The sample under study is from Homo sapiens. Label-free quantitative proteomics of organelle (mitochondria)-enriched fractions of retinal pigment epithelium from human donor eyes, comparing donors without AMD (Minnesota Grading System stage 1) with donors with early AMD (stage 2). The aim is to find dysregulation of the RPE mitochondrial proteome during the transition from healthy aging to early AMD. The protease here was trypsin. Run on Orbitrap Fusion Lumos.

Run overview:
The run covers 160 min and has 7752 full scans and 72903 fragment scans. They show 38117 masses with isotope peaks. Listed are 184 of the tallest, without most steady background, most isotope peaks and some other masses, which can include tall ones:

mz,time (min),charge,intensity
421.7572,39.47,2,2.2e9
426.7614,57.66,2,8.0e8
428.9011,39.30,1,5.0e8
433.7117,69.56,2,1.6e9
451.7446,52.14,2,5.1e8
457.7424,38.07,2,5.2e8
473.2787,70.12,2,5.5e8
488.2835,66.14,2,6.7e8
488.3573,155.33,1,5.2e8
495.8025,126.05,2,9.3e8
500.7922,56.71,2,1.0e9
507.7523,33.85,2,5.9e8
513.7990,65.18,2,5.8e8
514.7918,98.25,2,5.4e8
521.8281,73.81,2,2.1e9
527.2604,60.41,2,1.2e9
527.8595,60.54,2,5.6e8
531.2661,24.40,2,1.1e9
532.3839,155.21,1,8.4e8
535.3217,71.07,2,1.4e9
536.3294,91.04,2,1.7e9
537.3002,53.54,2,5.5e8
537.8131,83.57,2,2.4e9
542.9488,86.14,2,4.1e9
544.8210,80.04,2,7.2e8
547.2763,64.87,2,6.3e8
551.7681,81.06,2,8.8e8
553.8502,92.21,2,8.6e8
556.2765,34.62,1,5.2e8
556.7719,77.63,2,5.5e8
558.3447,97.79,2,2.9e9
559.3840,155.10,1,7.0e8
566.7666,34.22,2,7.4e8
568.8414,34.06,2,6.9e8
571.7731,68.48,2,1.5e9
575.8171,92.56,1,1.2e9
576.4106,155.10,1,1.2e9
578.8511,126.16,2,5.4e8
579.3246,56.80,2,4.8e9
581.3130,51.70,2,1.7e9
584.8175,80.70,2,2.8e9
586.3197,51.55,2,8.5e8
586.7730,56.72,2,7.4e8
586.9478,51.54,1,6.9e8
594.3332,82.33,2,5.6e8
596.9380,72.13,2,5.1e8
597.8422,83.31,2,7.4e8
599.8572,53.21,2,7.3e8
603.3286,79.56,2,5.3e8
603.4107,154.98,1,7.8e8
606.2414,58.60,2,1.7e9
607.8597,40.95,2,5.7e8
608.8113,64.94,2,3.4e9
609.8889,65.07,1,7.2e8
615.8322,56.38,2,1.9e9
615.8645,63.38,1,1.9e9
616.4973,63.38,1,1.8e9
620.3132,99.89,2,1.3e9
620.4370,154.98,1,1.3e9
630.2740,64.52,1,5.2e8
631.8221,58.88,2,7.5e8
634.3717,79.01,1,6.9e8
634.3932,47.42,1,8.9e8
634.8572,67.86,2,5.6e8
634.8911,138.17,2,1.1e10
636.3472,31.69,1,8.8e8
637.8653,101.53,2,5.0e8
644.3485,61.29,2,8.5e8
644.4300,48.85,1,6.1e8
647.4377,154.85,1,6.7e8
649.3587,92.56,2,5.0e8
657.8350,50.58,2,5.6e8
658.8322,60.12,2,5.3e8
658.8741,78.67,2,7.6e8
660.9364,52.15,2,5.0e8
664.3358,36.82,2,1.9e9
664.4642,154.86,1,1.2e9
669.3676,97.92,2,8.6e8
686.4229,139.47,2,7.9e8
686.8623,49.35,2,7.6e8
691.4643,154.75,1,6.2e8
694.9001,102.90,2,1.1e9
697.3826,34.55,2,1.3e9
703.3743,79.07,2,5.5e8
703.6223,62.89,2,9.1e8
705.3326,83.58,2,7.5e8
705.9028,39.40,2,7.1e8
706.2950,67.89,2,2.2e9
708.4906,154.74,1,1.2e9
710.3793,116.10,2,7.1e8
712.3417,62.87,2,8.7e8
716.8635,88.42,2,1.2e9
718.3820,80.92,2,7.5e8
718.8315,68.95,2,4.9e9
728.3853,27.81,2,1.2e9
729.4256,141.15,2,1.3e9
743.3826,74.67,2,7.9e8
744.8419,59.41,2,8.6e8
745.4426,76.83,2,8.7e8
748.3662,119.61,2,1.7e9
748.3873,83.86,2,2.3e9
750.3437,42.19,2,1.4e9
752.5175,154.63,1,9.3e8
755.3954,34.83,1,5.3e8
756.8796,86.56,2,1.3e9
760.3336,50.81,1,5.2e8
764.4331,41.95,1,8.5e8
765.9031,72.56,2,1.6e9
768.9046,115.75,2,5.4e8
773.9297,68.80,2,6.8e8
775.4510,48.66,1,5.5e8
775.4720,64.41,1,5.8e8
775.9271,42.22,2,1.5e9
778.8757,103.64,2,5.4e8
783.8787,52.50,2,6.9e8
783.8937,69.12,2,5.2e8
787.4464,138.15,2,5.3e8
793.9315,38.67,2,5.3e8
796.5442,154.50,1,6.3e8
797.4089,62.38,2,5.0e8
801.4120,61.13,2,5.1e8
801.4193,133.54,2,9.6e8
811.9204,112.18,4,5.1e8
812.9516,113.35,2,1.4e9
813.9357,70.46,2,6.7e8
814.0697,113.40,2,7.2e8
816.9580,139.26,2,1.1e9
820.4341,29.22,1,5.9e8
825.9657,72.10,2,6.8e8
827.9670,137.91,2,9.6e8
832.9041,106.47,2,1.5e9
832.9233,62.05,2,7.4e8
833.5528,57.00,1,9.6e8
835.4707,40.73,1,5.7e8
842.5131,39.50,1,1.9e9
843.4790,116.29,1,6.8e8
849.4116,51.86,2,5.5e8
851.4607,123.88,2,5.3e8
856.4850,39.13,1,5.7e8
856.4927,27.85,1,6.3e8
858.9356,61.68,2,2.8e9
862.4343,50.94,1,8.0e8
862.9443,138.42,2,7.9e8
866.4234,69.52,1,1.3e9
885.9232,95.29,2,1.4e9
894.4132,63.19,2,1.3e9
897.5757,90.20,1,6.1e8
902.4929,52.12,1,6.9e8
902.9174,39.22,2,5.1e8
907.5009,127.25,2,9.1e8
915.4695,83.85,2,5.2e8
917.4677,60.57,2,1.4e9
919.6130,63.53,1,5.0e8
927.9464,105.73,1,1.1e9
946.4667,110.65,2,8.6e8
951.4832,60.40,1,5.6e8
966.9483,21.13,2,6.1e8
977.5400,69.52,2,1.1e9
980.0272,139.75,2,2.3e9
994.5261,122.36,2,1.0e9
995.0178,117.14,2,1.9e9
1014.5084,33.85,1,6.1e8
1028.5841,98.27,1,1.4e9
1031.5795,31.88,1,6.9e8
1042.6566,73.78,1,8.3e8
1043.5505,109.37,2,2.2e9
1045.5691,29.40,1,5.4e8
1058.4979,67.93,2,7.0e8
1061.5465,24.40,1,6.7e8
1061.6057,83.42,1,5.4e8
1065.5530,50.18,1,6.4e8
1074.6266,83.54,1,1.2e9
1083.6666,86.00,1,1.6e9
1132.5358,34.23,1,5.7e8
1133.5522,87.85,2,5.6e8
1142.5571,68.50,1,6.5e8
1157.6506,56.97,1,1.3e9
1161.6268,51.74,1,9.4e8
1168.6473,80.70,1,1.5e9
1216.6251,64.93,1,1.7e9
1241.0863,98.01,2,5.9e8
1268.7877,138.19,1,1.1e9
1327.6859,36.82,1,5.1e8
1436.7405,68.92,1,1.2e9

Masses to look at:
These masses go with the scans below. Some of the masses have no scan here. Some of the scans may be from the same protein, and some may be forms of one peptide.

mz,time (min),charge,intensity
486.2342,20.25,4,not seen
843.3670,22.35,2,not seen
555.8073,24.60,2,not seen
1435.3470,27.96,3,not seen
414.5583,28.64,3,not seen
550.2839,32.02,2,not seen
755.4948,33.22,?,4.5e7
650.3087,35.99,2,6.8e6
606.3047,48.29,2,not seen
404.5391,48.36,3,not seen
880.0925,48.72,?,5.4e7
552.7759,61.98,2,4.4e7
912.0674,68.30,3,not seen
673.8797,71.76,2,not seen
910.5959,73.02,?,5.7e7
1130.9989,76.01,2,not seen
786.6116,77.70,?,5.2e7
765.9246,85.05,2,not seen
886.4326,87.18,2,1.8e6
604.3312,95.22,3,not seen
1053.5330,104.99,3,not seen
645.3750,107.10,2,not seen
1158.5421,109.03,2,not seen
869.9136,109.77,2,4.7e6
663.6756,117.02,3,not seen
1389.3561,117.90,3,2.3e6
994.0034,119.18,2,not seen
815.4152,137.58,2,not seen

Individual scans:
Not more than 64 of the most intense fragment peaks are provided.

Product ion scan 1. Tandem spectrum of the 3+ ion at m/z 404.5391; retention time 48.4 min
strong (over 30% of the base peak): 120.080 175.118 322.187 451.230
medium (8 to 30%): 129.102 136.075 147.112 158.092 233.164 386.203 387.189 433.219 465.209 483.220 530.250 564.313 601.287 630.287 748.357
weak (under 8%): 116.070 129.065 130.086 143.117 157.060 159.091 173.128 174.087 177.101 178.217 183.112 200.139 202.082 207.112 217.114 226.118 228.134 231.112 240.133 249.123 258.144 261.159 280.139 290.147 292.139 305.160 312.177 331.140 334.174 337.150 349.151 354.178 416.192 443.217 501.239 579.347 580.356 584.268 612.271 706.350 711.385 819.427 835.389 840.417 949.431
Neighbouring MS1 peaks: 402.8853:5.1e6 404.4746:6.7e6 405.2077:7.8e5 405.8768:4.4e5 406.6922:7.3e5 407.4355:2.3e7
Peak labels:
mz,ion
120.080,Imm-F
451.230,y3
322.187,y2
175.118,y1
233.164,FL-CO internal
483.220,b4-H2O
433.219,y3-H2O
630.287,b5-H2O
564.313,y4
158.092,y1-NH3
354.178,b3-H2O
261.159,FL internal
305.160,y2-NH3
840.417,y6
226.118,y3++
258.144,KE internal
240.133,KE-H2O internal
711.385,y5
217.114,y3-H2O++
Candidate: ENKEFLEFR, probability 98%
From: Protein NipSnap homolog 2 (NIPSNAP2, O75323)

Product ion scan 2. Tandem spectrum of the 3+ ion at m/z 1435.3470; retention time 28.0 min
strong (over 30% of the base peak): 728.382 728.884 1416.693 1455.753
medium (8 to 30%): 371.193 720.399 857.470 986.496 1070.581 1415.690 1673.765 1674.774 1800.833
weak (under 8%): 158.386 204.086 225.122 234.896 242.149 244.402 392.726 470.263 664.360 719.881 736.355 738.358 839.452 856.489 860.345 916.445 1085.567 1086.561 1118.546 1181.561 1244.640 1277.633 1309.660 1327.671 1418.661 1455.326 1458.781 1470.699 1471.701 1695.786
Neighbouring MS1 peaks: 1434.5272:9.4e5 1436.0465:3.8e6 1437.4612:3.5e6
Peak labels: nothing assigned
Candidate: none found

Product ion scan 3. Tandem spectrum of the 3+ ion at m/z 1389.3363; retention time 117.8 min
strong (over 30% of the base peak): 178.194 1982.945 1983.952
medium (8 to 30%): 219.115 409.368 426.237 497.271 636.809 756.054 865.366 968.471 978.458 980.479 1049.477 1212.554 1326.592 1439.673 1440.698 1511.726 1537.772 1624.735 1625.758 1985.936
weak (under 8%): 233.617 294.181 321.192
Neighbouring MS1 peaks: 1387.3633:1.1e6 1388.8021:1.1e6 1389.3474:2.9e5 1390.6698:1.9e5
Peak labels: nothing assigned
Candidate: none found

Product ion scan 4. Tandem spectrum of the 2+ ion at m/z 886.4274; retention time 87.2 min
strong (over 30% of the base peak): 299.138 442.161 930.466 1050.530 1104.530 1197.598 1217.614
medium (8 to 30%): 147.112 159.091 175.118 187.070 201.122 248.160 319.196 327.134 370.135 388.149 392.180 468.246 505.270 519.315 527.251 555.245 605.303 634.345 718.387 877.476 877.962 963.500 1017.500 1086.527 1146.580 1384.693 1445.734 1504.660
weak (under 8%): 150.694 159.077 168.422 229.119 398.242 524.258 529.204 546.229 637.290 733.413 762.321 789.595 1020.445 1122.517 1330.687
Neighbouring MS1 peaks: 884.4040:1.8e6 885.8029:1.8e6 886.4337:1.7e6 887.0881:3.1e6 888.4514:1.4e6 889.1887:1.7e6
Peak labels:
mz,ion
442.161,b3
1104.530,y10
1217.614,y11
299.138,a2
930.466,y8
1017.500,y9
605.303,y5
392.180,YDL internal
327.134,b2
1445.734,y13
555.245,b4
201.122,IS internal
718.387,y6
468.246,y4
527.251,a4
1086.527,y10-H2O
147.112,y1
1330.687,y12
159.077,GT internal
229.119,DL internal
Candidate: YYDLISSPDIHGTYK, probability 99%
From: Pigment epithelium-derived factor (SERPINF1, P36955)

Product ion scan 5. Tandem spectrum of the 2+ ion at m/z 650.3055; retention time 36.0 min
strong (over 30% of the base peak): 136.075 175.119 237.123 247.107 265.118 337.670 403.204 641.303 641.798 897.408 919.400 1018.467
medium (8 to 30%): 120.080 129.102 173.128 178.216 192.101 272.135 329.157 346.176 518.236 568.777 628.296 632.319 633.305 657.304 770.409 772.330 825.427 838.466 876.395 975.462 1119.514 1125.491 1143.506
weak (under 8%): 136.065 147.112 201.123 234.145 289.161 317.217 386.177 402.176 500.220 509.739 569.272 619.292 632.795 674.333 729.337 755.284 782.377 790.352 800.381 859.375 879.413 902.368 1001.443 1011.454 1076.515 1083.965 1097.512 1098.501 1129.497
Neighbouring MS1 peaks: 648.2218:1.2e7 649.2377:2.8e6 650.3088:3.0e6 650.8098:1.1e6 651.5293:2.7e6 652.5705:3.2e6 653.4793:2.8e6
Peak labels:
mz,ion
337.670,y5++
403.204,y3
919.400,y7-NH3
136.075,Imm-Y
641.798,precursor-NH3++
897.408,b7
237.123,a2
1018.467,y8-NH3
175.119,y1
265.118,b2
247.107,b2-H2O
641.303,precursor-H2O++
772.330,y6-NH3
346.176,b3-H2O
1125.491,b9
1119.514,y9-NH3
518.236,y4
173.128,TV-CO internal
657.304,y5-NH3
120.080,Imm-F
568.777,y9++
272.135,y2-NH3
329.157,y5-NH3++
201.123,TV internal
1011.454,b8
782.377,b6
509.739,y8-NH3++
289.161,y2
386.177,y3-NH3
674.333,y5
500.220,y4-H2O
Candidate: YTVFDRDNNR, probability 99%
From: Cathepsin D (CTSD, P07339)

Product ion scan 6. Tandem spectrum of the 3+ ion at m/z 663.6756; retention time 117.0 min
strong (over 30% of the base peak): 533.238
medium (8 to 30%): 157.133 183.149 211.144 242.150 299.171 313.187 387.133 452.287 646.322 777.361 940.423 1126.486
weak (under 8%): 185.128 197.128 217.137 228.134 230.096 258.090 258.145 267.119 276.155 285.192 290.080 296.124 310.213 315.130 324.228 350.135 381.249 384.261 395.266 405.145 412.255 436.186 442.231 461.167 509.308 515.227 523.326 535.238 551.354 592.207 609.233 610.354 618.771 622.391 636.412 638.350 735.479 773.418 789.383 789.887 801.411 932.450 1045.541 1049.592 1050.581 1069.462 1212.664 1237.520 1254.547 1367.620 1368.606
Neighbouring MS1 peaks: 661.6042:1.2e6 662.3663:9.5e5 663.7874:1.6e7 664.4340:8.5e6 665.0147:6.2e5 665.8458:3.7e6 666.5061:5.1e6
Peak labels:
mz,ion
533.238,y4
157.133,a2
211.144,PL internal
646.322,y5
1126.486,y9
242.150,b3
313.187,b4
299.171,IQG internal
183.149,PL-CO internal
940.423,y7
387.133,PC[Carbamidomethyl]E internal
452.287,PLIQ internal
777.361,y6
258.090,PC[Carbamidomethyl] internal
436.186,y3
412.255,b5
638.350,PLIQGE internal
324.228,PLI internal
622.391,b7
185.128,b2
1254.547,y10
384.261,a5
267.119,y4++
285.192,a4
276.155,y2
1237.520,y10-NH3
509.308,b6
350.135,GEY internal
228.134,GAV internal
515.227,y4-H2O
789.887,y13++ 13C
1367.620,y11
735.479,b8
1049.592,b11
230.096,PC[Carbamidomethyl]-CO internal
535.238,y8++
315.130,QGE internal
258.145,y2-H2O
618.771,y10-H2O++
789.383,y13++
381.249,AVPL internal
310.213,VPL internal
1069.462,y8
290.080,C[Carbamidomethyl]E internal
1212.664,b12
197.128,VP internal
Candidate: AIGAVPLIQGEYMIPC[Carbamidomethyl]EK, probability 99%
From: Cathepsin D (CTSD, P07339)

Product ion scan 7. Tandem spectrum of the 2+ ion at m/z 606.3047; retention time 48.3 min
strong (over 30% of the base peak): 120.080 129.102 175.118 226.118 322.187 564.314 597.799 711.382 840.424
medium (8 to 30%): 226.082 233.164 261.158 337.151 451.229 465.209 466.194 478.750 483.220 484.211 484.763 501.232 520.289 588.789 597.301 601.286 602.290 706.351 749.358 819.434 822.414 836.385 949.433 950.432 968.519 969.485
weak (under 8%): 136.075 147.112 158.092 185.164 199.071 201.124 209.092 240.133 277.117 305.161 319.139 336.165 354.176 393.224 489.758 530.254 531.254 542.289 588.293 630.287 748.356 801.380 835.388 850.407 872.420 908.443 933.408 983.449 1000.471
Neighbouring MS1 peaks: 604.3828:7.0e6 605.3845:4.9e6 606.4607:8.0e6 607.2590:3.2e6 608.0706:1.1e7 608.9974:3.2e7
Same neutral mass as scan 1, at another charge and at about the same time. Shared peaks include that scan's y1, y2, y3, y4, y5 and y6.
Peak labels:
mz,ion
840.424,y6
711.382,y5
322.187,y2
564.314,y4
597.799,precursor-NH3++
175.118,y1
120.080,Imm-F
597.301,precursor-H2O++
451.229,y3
233.164,FL-CO internal
968.519,y7
483.220,b4-H2O
822.414,y6-H2O
484.763,y7++
501.232,b4
226.082,b2-H2O
261.158,FL internal
305.161,y2-NH3
872.420,b7-H2O
158.092,y1-NH3
630.287,b5-H2O
354.176,b3-H2O
277.117,EF internal
Candidate: ENKEFLEFR, probability 99%
From: Protein NipSnap homolog 2 (NIPSNAP2, O75323)

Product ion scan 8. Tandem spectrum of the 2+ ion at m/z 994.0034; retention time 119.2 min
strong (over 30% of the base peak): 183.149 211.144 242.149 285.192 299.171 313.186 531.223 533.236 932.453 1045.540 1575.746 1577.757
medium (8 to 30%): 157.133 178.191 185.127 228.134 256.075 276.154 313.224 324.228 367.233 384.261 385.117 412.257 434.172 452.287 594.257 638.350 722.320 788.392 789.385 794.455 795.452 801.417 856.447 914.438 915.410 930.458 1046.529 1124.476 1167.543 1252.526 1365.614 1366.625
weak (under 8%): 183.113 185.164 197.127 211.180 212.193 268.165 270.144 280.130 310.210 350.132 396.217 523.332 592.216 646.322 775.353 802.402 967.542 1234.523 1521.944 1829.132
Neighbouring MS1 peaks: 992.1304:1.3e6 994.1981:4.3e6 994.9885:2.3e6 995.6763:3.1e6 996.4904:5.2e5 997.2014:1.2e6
Relative to scan 6, this peptide measures about 2.01 Da lighter. The peaks in common include that scan's b2, b3, b4, b5, y2, y4 and y5. Shifted by that mass: that scan's y9 to 1124.476, y10 to 1252.526, y11 to 1365.614.
Peak labels:
mz,ion
242.149,b3
313.186,b4
533.236,y4
1575.746,y13
299.171,IQG internal
285.192,a4
228.134,GAV internal
384.261,a5
324.228,PLI internal
1252.526,y10
157.133,a2
1124.476,y9
412.257,b5
452.287,PLIQ internal
185.127,b2
1366.625,y11 13C
276.154,y2
1365.614,y11
646.322,y5
775.353,y6-H2O
268.165,AVP internal
1234.523,y10-H2O
310.210,VPL internal
Candidate: AIGAVPLIQGE[Dehydrated]YM[Oxidation]IPC[Carbamidomethyl]EK, probability 85%
From: Cathepsin D (CTSD, P07339)

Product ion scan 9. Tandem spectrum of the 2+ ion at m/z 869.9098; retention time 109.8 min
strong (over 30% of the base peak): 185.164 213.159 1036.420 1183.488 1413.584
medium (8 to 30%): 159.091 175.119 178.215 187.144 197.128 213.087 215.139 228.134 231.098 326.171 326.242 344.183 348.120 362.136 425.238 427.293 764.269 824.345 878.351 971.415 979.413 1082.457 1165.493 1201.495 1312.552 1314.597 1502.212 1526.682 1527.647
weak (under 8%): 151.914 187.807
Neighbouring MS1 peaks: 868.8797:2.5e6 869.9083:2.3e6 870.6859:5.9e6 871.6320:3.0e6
Peak labels: nothing assigned
Candidate: no confident match

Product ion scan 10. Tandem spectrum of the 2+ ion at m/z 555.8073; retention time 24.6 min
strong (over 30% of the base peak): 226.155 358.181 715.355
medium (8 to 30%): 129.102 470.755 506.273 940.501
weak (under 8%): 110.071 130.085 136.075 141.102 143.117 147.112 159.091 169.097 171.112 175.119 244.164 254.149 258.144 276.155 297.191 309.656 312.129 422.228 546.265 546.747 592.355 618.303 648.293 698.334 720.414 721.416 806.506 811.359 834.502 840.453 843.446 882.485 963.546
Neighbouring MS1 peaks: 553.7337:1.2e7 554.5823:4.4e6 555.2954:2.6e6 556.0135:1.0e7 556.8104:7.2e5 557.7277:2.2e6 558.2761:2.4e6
Peak labels:
mz,ion
715.355,y6
226.155,PK internal
358.181,y6++
470.755,y8++
940.501,y8
506.273,y9++
618.303,y5
143.117,a2
843.446,y7
422.228,y7++
297.191,APK internal
171.112,b2
175.119,y1
698.334,y6-NH3
169.097,AP internal
309.656,y5++
141.102,AP-CO internal
Candidate: VAPKPPQMSR, probability 99%
From: Stromal interaction molecule 1 (STIM1, Q13586)

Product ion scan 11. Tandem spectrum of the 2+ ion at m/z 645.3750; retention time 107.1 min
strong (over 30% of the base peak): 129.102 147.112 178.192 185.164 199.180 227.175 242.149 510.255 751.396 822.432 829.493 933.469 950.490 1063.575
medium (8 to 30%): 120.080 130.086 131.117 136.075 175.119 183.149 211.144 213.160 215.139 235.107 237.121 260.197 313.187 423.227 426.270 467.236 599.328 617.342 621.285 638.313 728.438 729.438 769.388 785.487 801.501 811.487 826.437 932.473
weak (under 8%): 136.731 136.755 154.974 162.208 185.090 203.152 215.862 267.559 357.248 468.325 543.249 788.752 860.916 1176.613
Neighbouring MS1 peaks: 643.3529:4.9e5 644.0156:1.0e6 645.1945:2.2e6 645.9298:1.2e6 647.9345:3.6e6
Peak labels:
mz,ion
199.180,a2
227.175,b2
822.432,y7
1063.575,y9
950.490,y8
751.396,y6
933.469,y8-NH3
242.149,LQ internal
147.112,y1
129.102,y1-H2O
510.255,y4
638.313,y5
120.080,Imm-F
130.086,y1-NH3
235.107,SF internal
621.285,y5-NH3
313.187,LQA internal
932.473,y8-H2O
423.227,y3
467.236,y8-NH3++
426.270,LLQA internal
Candidate: LLLQAIQSFEK, probability 99%
From: Inhibitor of nuclear factor kappa-B kinase subunit beta (IKBKB, O14920)

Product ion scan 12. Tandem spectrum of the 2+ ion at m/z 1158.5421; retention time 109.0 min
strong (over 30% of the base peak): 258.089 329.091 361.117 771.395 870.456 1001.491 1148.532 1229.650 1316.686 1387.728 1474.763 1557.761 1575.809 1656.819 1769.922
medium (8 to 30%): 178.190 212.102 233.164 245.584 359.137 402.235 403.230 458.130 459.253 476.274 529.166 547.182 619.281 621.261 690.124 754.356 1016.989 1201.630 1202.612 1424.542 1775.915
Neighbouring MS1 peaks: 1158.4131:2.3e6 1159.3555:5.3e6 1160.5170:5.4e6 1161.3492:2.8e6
Peak labels:
mz,ion
771.395,y7
1656.819,y16
1001.491,y9
1557.761,y15
329.091,b3-H2O
870.456,y8
1769.922,y17
361.117,C[Carbamidomethyl]EA internal
403.230,y3
529.166,b5-H2O
458.130,b4-H2O
1201.630,y11
547.182,b5
Candidate: EGC[Carbamidomethyl]EAIVD[Dehydrated]TGTSLMVGPVDEVR, probability 20%; alternatively EGC[Carbamidomethyl]EAIVDTGT[Dehydrated]SLMVGPVDEVR, probability 10%; alternatively EGC[Carbamidomethyl]EAIVDT[Dehydrated]GTSLMVGPVDEVR, probability 10%
From: Cathepsin D (CTSD, P07339), if the peptide is right

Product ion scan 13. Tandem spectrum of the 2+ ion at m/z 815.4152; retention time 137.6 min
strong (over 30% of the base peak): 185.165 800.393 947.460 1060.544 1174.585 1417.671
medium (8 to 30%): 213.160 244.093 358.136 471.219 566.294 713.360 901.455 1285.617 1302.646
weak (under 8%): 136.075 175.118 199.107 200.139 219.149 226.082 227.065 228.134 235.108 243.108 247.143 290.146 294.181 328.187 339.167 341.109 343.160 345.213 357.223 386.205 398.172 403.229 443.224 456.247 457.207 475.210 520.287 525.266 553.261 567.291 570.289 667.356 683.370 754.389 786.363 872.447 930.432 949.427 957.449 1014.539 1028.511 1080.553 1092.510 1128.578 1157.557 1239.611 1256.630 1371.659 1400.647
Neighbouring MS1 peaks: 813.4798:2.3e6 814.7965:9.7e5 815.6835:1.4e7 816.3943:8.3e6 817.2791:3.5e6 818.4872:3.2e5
Peak labels:
mz,ion
947.460,y7
185.165,a2
800.393,y6
1417.671,y11
1174.585,y9
1060.544,y8
244.093,DQ internal
213.160,b2
358.136,DQN internal
1302.646,y10
713.360,y5
566.294,y4
1285.617,y10-NH3
471.219,DQNI internal
328.187,b3
175.118,y1
570.289,b5
136.075,Imm-Y
290.146,y2
1400.647,y11-NH3
553.261,b5-NH3
403.229,y3
235.108,FS internal
200.139,NI-CO internal
228.134,NI internal
456.247,b4
930.432,y7-NH3
683.370,b6
243.108,QN internal
1157.557,y9-NH3
398.172,SFY internal
386.205,y3-NH3
343.160,VDQ internal
Candidate: LVDQNIFSFYLS[Formyl]R, probability 90%
From: Cathepsin D (CTSD, P07339)

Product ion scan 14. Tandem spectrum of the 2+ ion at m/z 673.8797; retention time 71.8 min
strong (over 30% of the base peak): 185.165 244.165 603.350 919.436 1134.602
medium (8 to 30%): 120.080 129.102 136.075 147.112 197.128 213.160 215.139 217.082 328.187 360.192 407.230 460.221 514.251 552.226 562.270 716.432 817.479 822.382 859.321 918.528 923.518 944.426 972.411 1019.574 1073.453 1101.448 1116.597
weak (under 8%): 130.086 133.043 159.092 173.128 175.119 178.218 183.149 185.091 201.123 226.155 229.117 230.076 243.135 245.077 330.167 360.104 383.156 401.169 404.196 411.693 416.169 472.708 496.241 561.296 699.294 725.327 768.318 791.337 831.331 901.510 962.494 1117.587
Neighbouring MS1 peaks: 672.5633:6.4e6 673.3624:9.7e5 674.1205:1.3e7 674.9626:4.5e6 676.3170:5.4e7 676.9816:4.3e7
Peak labels:
mz,ion
185.165,a2
1134.602,y10
603.350,y5
244.165,y2
817.479,y7
407.230,y3
213.160,b2
918.528,y8
1019.574,y9
716.432,y6
129.102,y1-H2O
360.192,PVY internal
147.112,y1
215.139,TL internal
328.187,b3
197.128,PV internal
136.075,Imm-Y
217.082,DT internal
1116.597,y10-H2O
901.510,y8-NH3
229.117,ID internal
226.155,y2-H2O
201.123,ID-CO internal
130.086,y1-NH3
1117.587,y10-NH3
330.167,IDT internal
Candidate: VIDTTTLPVYPK, probability 99%
From: Oxysterol-binding protein-related protein 10 (OSBPL10, Q9BXB5)

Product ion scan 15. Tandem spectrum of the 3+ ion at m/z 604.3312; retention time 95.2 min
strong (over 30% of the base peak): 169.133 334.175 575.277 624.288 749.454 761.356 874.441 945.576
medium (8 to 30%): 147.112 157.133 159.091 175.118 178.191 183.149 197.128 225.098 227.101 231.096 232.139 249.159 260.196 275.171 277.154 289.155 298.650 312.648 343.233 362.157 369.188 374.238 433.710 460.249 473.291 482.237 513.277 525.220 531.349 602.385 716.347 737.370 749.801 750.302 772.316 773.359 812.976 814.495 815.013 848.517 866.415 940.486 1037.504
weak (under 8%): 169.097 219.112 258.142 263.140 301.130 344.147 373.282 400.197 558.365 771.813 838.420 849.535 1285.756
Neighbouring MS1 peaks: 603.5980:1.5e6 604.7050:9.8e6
Peak labels:
mz,ion
749.454,y7
945.576,y9
624.288,b5
525.220,b4
866.415,b7
737.370,b6
602.385,y6
362.157,b3
531.349,y5
482.237,b8++
848.517,y8
473.291,y9++
147.112,y1
260.196,y2
433.710,b7++
369.188,b6++
312.648,b5++
225.098,b2
513.277,HYVL internal
400.197,HYV internal
373.282,y3
344.147,b3-H2O
838.420,a7
Candidate: SHHYVLEPVFASALLK, probability 99%
From: Intermembrane lipid transfer protein VPS13D (VPS13D, Q5THJ4)

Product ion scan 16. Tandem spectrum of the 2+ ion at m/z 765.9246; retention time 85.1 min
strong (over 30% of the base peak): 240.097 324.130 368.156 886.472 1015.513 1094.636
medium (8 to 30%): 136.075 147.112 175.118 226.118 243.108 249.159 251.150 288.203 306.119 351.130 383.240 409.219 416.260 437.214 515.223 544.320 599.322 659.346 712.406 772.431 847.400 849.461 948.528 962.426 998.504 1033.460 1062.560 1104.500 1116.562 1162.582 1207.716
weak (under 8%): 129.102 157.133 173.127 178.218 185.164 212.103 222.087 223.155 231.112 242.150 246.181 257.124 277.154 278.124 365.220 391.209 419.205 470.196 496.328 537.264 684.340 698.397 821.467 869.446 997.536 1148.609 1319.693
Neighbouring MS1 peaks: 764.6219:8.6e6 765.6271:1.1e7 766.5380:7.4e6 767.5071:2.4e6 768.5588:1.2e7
Peak labels:
mz,ion
324.130,b3
1094.636,y10
886.472,b9-H2O
437.214,b4
306.119,b3-H2O
409.219,a4
383.240,y3
1207.716,y11
147.112,y1
599.322,PSVLAM internal
129.102,y1-H2O
1148.609,b11
246.181,y2
419.205,b4-H2O
698.397,y6
496.328,y4
Candidate: EGHLPSVLAMIHVK, probability 99%
From: Large neutral amino acids transporter small subunit 2 (SLC7A8, Q9UHI5)

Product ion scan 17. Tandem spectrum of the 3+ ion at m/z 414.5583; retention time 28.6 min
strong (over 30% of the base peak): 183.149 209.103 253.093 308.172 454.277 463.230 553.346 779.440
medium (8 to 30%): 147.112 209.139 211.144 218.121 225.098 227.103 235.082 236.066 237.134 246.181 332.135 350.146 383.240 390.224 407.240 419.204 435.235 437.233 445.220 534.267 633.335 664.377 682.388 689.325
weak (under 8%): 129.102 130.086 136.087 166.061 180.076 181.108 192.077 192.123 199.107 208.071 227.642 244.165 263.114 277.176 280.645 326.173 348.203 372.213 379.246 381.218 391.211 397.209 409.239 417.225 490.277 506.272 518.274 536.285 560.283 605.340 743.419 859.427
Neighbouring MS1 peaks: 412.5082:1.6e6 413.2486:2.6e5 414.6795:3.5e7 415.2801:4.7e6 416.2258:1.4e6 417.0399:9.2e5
Peak labels:
mz,ion
253.093,b2
463.230,b4
183.149,PL-CO internal
308.172,VAH internal
454.277,y4
779.440,y7
553.346,y5
209.103,AH internal
225.098,a2
350.146,b3
383.240,y3
689.325,b6
435.235,a4
682.388,y6
390.224,y7++
664.377,y6-H2O
237.134,HV internal
246.181,y2
227.103,PE internal
534.267,PEVAH internal
211.144,PL internal
445.220,b4-H2O
633.335,PEVAHV internal
209.139,HV-CO internal
235.082,b2-H2O
407.240,VAHV internal
147.112,y1
332.135,b3-H2O
199.107,PE-CO internal
560.283,b5
129.102,y1-H2O
130.086,y1-NH3
280.645,b5++
326.173,PEV internal
181.108,AH-CO internal
227.642,y4++
348.203,HPL internal
277.176,y5++
397.209,PEVA internal
192.123,y3++
381.218,y7-H2O++
859.427,b8
Candidate: DHPLPEVAHVK, probability 99%
From: Cytochrome c oxidase subunit 4 isoform 1, mitochondrial (COX4I1, P13073)

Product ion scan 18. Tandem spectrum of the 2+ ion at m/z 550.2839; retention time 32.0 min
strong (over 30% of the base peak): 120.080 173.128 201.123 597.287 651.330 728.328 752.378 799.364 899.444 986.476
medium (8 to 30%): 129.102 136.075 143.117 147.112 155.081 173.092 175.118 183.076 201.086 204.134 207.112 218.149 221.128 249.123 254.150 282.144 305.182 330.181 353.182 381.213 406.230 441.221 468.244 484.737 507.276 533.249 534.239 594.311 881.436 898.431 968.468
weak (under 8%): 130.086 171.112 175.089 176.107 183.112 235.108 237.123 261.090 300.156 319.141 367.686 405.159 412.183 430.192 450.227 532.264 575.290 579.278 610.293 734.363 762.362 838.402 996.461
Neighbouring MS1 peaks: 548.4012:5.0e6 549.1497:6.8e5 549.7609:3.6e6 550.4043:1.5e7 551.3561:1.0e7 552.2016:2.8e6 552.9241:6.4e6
Peak labels:
mz,ion
986.476,y10
752.378,y8
899.444,y9
651.330,y7
120.080,Imm-F
173.128,a2
201.123,b2
968.468,y10-H2O
221.128,FT-CO internal
305.182,y3
406.230,y4
207.112,SF-CO internal
249.123,FT internal
330.181,b3-H2O
594.311,y6
507.276,y5
147.112,y1
129.102,y1-H2O
881.436,y9-H2O
441.221,y9-H2O++
484.737,y10-H2O++
204.134,y2
734.363,y8-H2O
235.108,SF internal
183.112,b2-H2O
450.227,y9++
130.086,y1-NH3
367.686,y8-H2O++
Candidate: ISFTGSTTTGK, probability 99%
From: Succinate-semialdehyde dehydrogenase, mitochondrial (ALDH5A1, P51649)

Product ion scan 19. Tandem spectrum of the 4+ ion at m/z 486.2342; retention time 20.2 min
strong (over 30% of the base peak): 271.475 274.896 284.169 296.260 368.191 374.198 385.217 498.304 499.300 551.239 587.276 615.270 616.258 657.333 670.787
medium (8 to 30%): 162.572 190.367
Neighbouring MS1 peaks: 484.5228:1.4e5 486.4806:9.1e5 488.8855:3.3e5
Peak labels:
mz,ion
615.270,y11++
551.239,y9++
498.304,b5
385.217,b4
670.787,y12-NH3++
657.333,y5
368.191,b4-NH3
284.169,b6-H2O++
Candidate: KAGQLSQGAAEEDHGC[Carbamidomethyl]RK, probability 90%
From: C-type mannose receptor 2 (MRC2, Q9UBG0)

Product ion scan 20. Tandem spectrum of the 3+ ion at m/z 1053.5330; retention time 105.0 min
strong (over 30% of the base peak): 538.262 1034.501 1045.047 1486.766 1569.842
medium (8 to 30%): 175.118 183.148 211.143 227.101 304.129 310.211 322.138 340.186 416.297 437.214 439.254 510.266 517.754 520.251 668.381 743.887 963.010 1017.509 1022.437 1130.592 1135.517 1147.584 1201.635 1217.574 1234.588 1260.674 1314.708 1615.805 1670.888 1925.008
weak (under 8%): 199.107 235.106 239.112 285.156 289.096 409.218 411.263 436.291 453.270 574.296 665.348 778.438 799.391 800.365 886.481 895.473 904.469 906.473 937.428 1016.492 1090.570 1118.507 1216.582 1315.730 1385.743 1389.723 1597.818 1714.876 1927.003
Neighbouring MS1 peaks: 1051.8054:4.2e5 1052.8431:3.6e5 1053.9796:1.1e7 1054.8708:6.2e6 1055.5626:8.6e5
Peak labels:
mz,ion
1034.501,y9
1486.766,y13
1147.584,y10
668.381,y5
439.254,PIVE internal
227.101,EP internal
340.186,PEI internal
310.211,IVP internal
1234.588,b11
743.887,y13++
183.148,PI-CO internal
517.754,y9++
211.143,PI internal
1615.805,y14
963.010,y17++
1260.674,y11
1925.008,y17
416.297,y3
1135.517,b10
322.138,b3
304.129,b3-H2O
175.118,y1
1022.437,b9
1389.723,y12
289.096,C[Carbamidomethyl]Q internal
574.296,y10++
1714.876,y15
199.107,EP-CO internal
1216.582,b11-H2O
285.156,NGI internal
453.270,PEIL internal
235.106,b2
665.348,PIVEPE internal
1016.492,y9-H2O
Candidate: YASIC[Carbamidomethyl]QQNGIVPIVEPEILPDGD[Dehydrated]HDLKR, probability 45%; alternatively YASIC[Carbamidomethyl]QQNGIVPIVEPEILPD[Dehydrated]GDHDLKR, probability 45%
From: Fructose-bisphosphate aldolase A (ALDOA, P04075) (or a close relative)

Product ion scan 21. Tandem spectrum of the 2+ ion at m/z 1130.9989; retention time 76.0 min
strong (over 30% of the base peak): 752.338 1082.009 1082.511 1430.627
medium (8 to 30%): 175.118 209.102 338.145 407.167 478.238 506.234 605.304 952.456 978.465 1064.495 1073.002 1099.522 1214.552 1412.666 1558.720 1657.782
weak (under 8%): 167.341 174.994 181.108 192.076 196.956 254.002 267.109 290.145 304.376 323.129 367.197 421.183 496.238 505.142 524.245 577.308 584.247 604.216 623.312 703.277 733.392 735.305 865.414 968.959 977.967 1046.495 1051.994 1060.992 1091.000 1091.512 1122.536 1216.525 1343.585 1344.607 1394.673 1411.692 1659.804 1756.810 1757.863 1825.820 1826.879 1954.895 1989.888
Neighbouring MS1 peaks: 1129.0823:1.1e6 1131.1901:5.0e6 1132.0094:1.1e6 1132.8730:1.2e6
Peak labels:
mz,ion
1082.511,y9-NH3
1082.009,precursor-H3PO4++
752.338,y6
1430.627,y12
506.234,b5-H3PO4
1558.720,y13
1099.522,y9
209.102,b2
175.118,y1
605.304,b6-H3PO4
1657.782,y14
338.145,b3
952.456,y8
407.167,b4-H3PO4
978.465,y17-H3PO4++ 13C
1214.552,y10
1064.495,b10-H3PO4
1046.495,y18-H3PO4++
703.277,b6
865.414,y7
1411.692,b13-H3PO4
1343.585,y11
977.967,y17-H3PO4++
733.392,b7-H3PO4
1954.895,y17-H3PO4
421.183,y3
584.247,y4
505.142,b4
181.108,a2
735.305,y6-NH3
290.145,y2
604.216,b5
267.109,HE internal
Candidate: AHES[Phospho]VVKSEDFSLPAYMDR, probability 99%
From: Cytochrome c oxidase subunit 4 isoform 1, mitochondrial (COX4I1, P13073)

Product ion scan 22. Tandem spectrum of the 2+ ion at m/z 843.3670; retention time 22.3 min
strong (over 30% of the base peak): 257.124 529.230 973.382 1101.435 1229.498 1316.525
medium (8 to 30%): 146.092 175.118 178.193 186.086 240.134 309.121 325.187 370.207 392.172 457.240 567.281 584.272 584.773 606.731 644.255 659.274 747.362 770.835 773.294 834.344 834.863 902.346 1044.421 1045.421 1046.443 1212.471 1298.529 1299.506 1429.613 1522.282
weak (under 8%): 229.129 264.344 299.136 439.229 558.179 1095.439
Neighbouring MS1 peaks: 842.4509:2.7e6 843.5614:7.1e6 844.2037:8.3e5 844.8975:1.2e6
Peak labels:
mz,ion
529.230,y4
257.124,b3
1101.435,y10
1316.525,y12
973.382,y8
1229.498,y11
773.294,y6
902.346,y7
1045.421,y9 13C
1044.421,y9
1212.471,y11-NH3
392.172,y3
175.118,y1
186.086,GQ internal
834.863,precursor-NH3++
644.255,y5
370.207,b4
457.240,b5
606.731,y11-NH3++
1429.613,y13
770.835,y14-NH3++
567.281,b6-H2O
1299.506,y12-NH3
1298.529,y12-H2O
439.229,b5-H2O
229.129,a3
Candidate: AGQLSQGAAEEDHGC[Carbamidomethyl]R, probability 99%
From: C-type mannose receptor 2 (MRC2, Q9UBG0)

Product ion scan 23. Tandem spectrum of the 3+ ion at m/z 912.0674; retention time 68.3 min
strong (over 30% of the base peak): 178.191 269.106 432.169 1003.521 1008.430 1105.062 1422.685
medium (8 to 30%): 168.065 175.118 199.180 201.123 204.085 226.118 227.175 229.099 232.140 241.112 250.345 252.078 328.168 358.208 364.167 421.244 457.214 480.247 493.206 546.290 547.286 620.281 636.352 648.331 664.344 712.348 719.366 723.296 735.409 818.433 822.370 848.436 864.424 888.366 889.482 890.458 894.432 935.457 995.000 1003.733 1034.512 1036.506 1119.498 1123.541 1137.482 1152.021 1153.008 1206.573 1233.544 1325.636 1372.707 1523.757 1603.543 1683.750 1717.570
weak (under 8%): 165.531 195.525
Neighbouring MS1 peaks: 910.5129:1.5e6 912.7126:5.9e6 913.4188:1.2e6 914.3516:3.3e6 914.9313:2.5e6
Peak labels:
mz,ion
269.106,b2
432.169,b3
1422.685,y13
735.409,y6
201.123,y2-NH3
1123.541,y10
1152.021,y20++
1523.757,y14
1325.636,y12
888.366,b7
480.247,y4
1036.506,y9
328.168,PMV internal
1683.750,y15
457.214,PMVE internal
1206.573,y11-H2O
636.352,y5
241.112,a2
1233.544,y21++
Candidate: MHYPMVEYC[Carbamidomethyl]TPTTSGEDVRDFAK, probability 99%
From: Dystrophin (DMD, P11532)

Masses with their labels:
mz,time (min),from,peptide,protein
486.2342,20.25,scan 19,KAGQLSQGAAEEDHGC[Carbamidomethyl]RK,MRC2
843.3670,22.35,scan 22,AGQLSQGAAEEDHGC[Carbamidomethyl]R,MRC2
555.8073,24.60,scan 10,VAPKPPQMSR,STIM1
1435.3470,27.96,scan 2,unknown,-
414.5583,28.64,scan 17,DHPLPEVAHVK,COX4I1
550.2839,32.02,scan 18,ISFTGSTTTGK,ALDH5A1
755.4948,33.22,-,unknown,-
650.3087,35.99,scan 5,YTVFDRDNNR,CTSD
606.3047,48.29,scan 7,ENKEFLEFR,NIPSNAP2
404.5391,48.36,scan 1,ENKEFLEFR,NIPSNAP2
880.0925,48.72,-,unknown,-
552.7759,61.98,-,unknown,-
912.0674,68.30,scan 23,MHYPMVEYC[Carbamidomethyl]TPTTSGEDVRDFAK,DMD
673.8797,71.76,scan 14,VIDTTTLPVYPK,OSBPL10
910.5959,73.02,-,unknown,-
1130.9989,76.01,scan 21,AHES[Phospho]VVKSEDFSLPAYMDR,COX4I1
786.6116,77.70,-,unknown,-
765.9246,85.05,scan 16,EGHLPSVLAMIHVK,SLC7A8
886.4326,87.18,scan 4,YYDLISSPDIHGTYK,SERPINF1
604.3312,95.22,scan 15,SHHYVLEPVFASALLK,VPS13D
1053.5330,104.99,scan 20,YASIC[Carbamidomethyl]QQNGIVPIVEPEILPDGD[Dehydrated]HDLKR (site uncertain),ALDOA (or a close relative)
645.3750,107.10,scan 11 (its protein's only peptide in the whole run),LLLQAIQSFEK,IKBKB (rests on one peptide)
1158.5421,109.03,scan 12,EGC[Carbamidomethyl]EAIVD[Dehydrated]TGTSLMVGPVDEVR (only a guess),"CTSD, if the peptide is right"
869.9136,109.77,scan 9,unknown,-
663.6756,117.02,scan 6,AIGAVPLIQGEYMIPC[Carbamidomethyl]EK,CTSD
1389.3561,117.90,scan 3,unknown,-
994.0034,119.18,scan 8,AIGAVPLIQGE[Dehydrated]YM[Oxidation]IPC[Carbamidomethyl]EK,CTSD
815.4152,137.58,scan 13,LVDQNIFSFYLS[Formyl]R,CTSD

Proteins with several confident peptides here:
- Scans 5, 6, 8 and 13: 3 peptides of Cathepsin D (CTSD, P07339). These scans cover residues 223-235, 314-331 and 394-403 of its 412 residues. Scan 12 may belong here too.
- Scans 17 and 21: 2 peptides of Cytochrome c oxidase subunit 4 isoform 1, mitochondrial (COX4I1, P13073). These scans cover residues 23-41 and 43-53 of its 169 residues.
- Scans 19 and 22: 2 peptides of C-type mannose receptor 2 (MRC2, Q9UBG0). These scans cover residues 506-523 of its 1479 residues.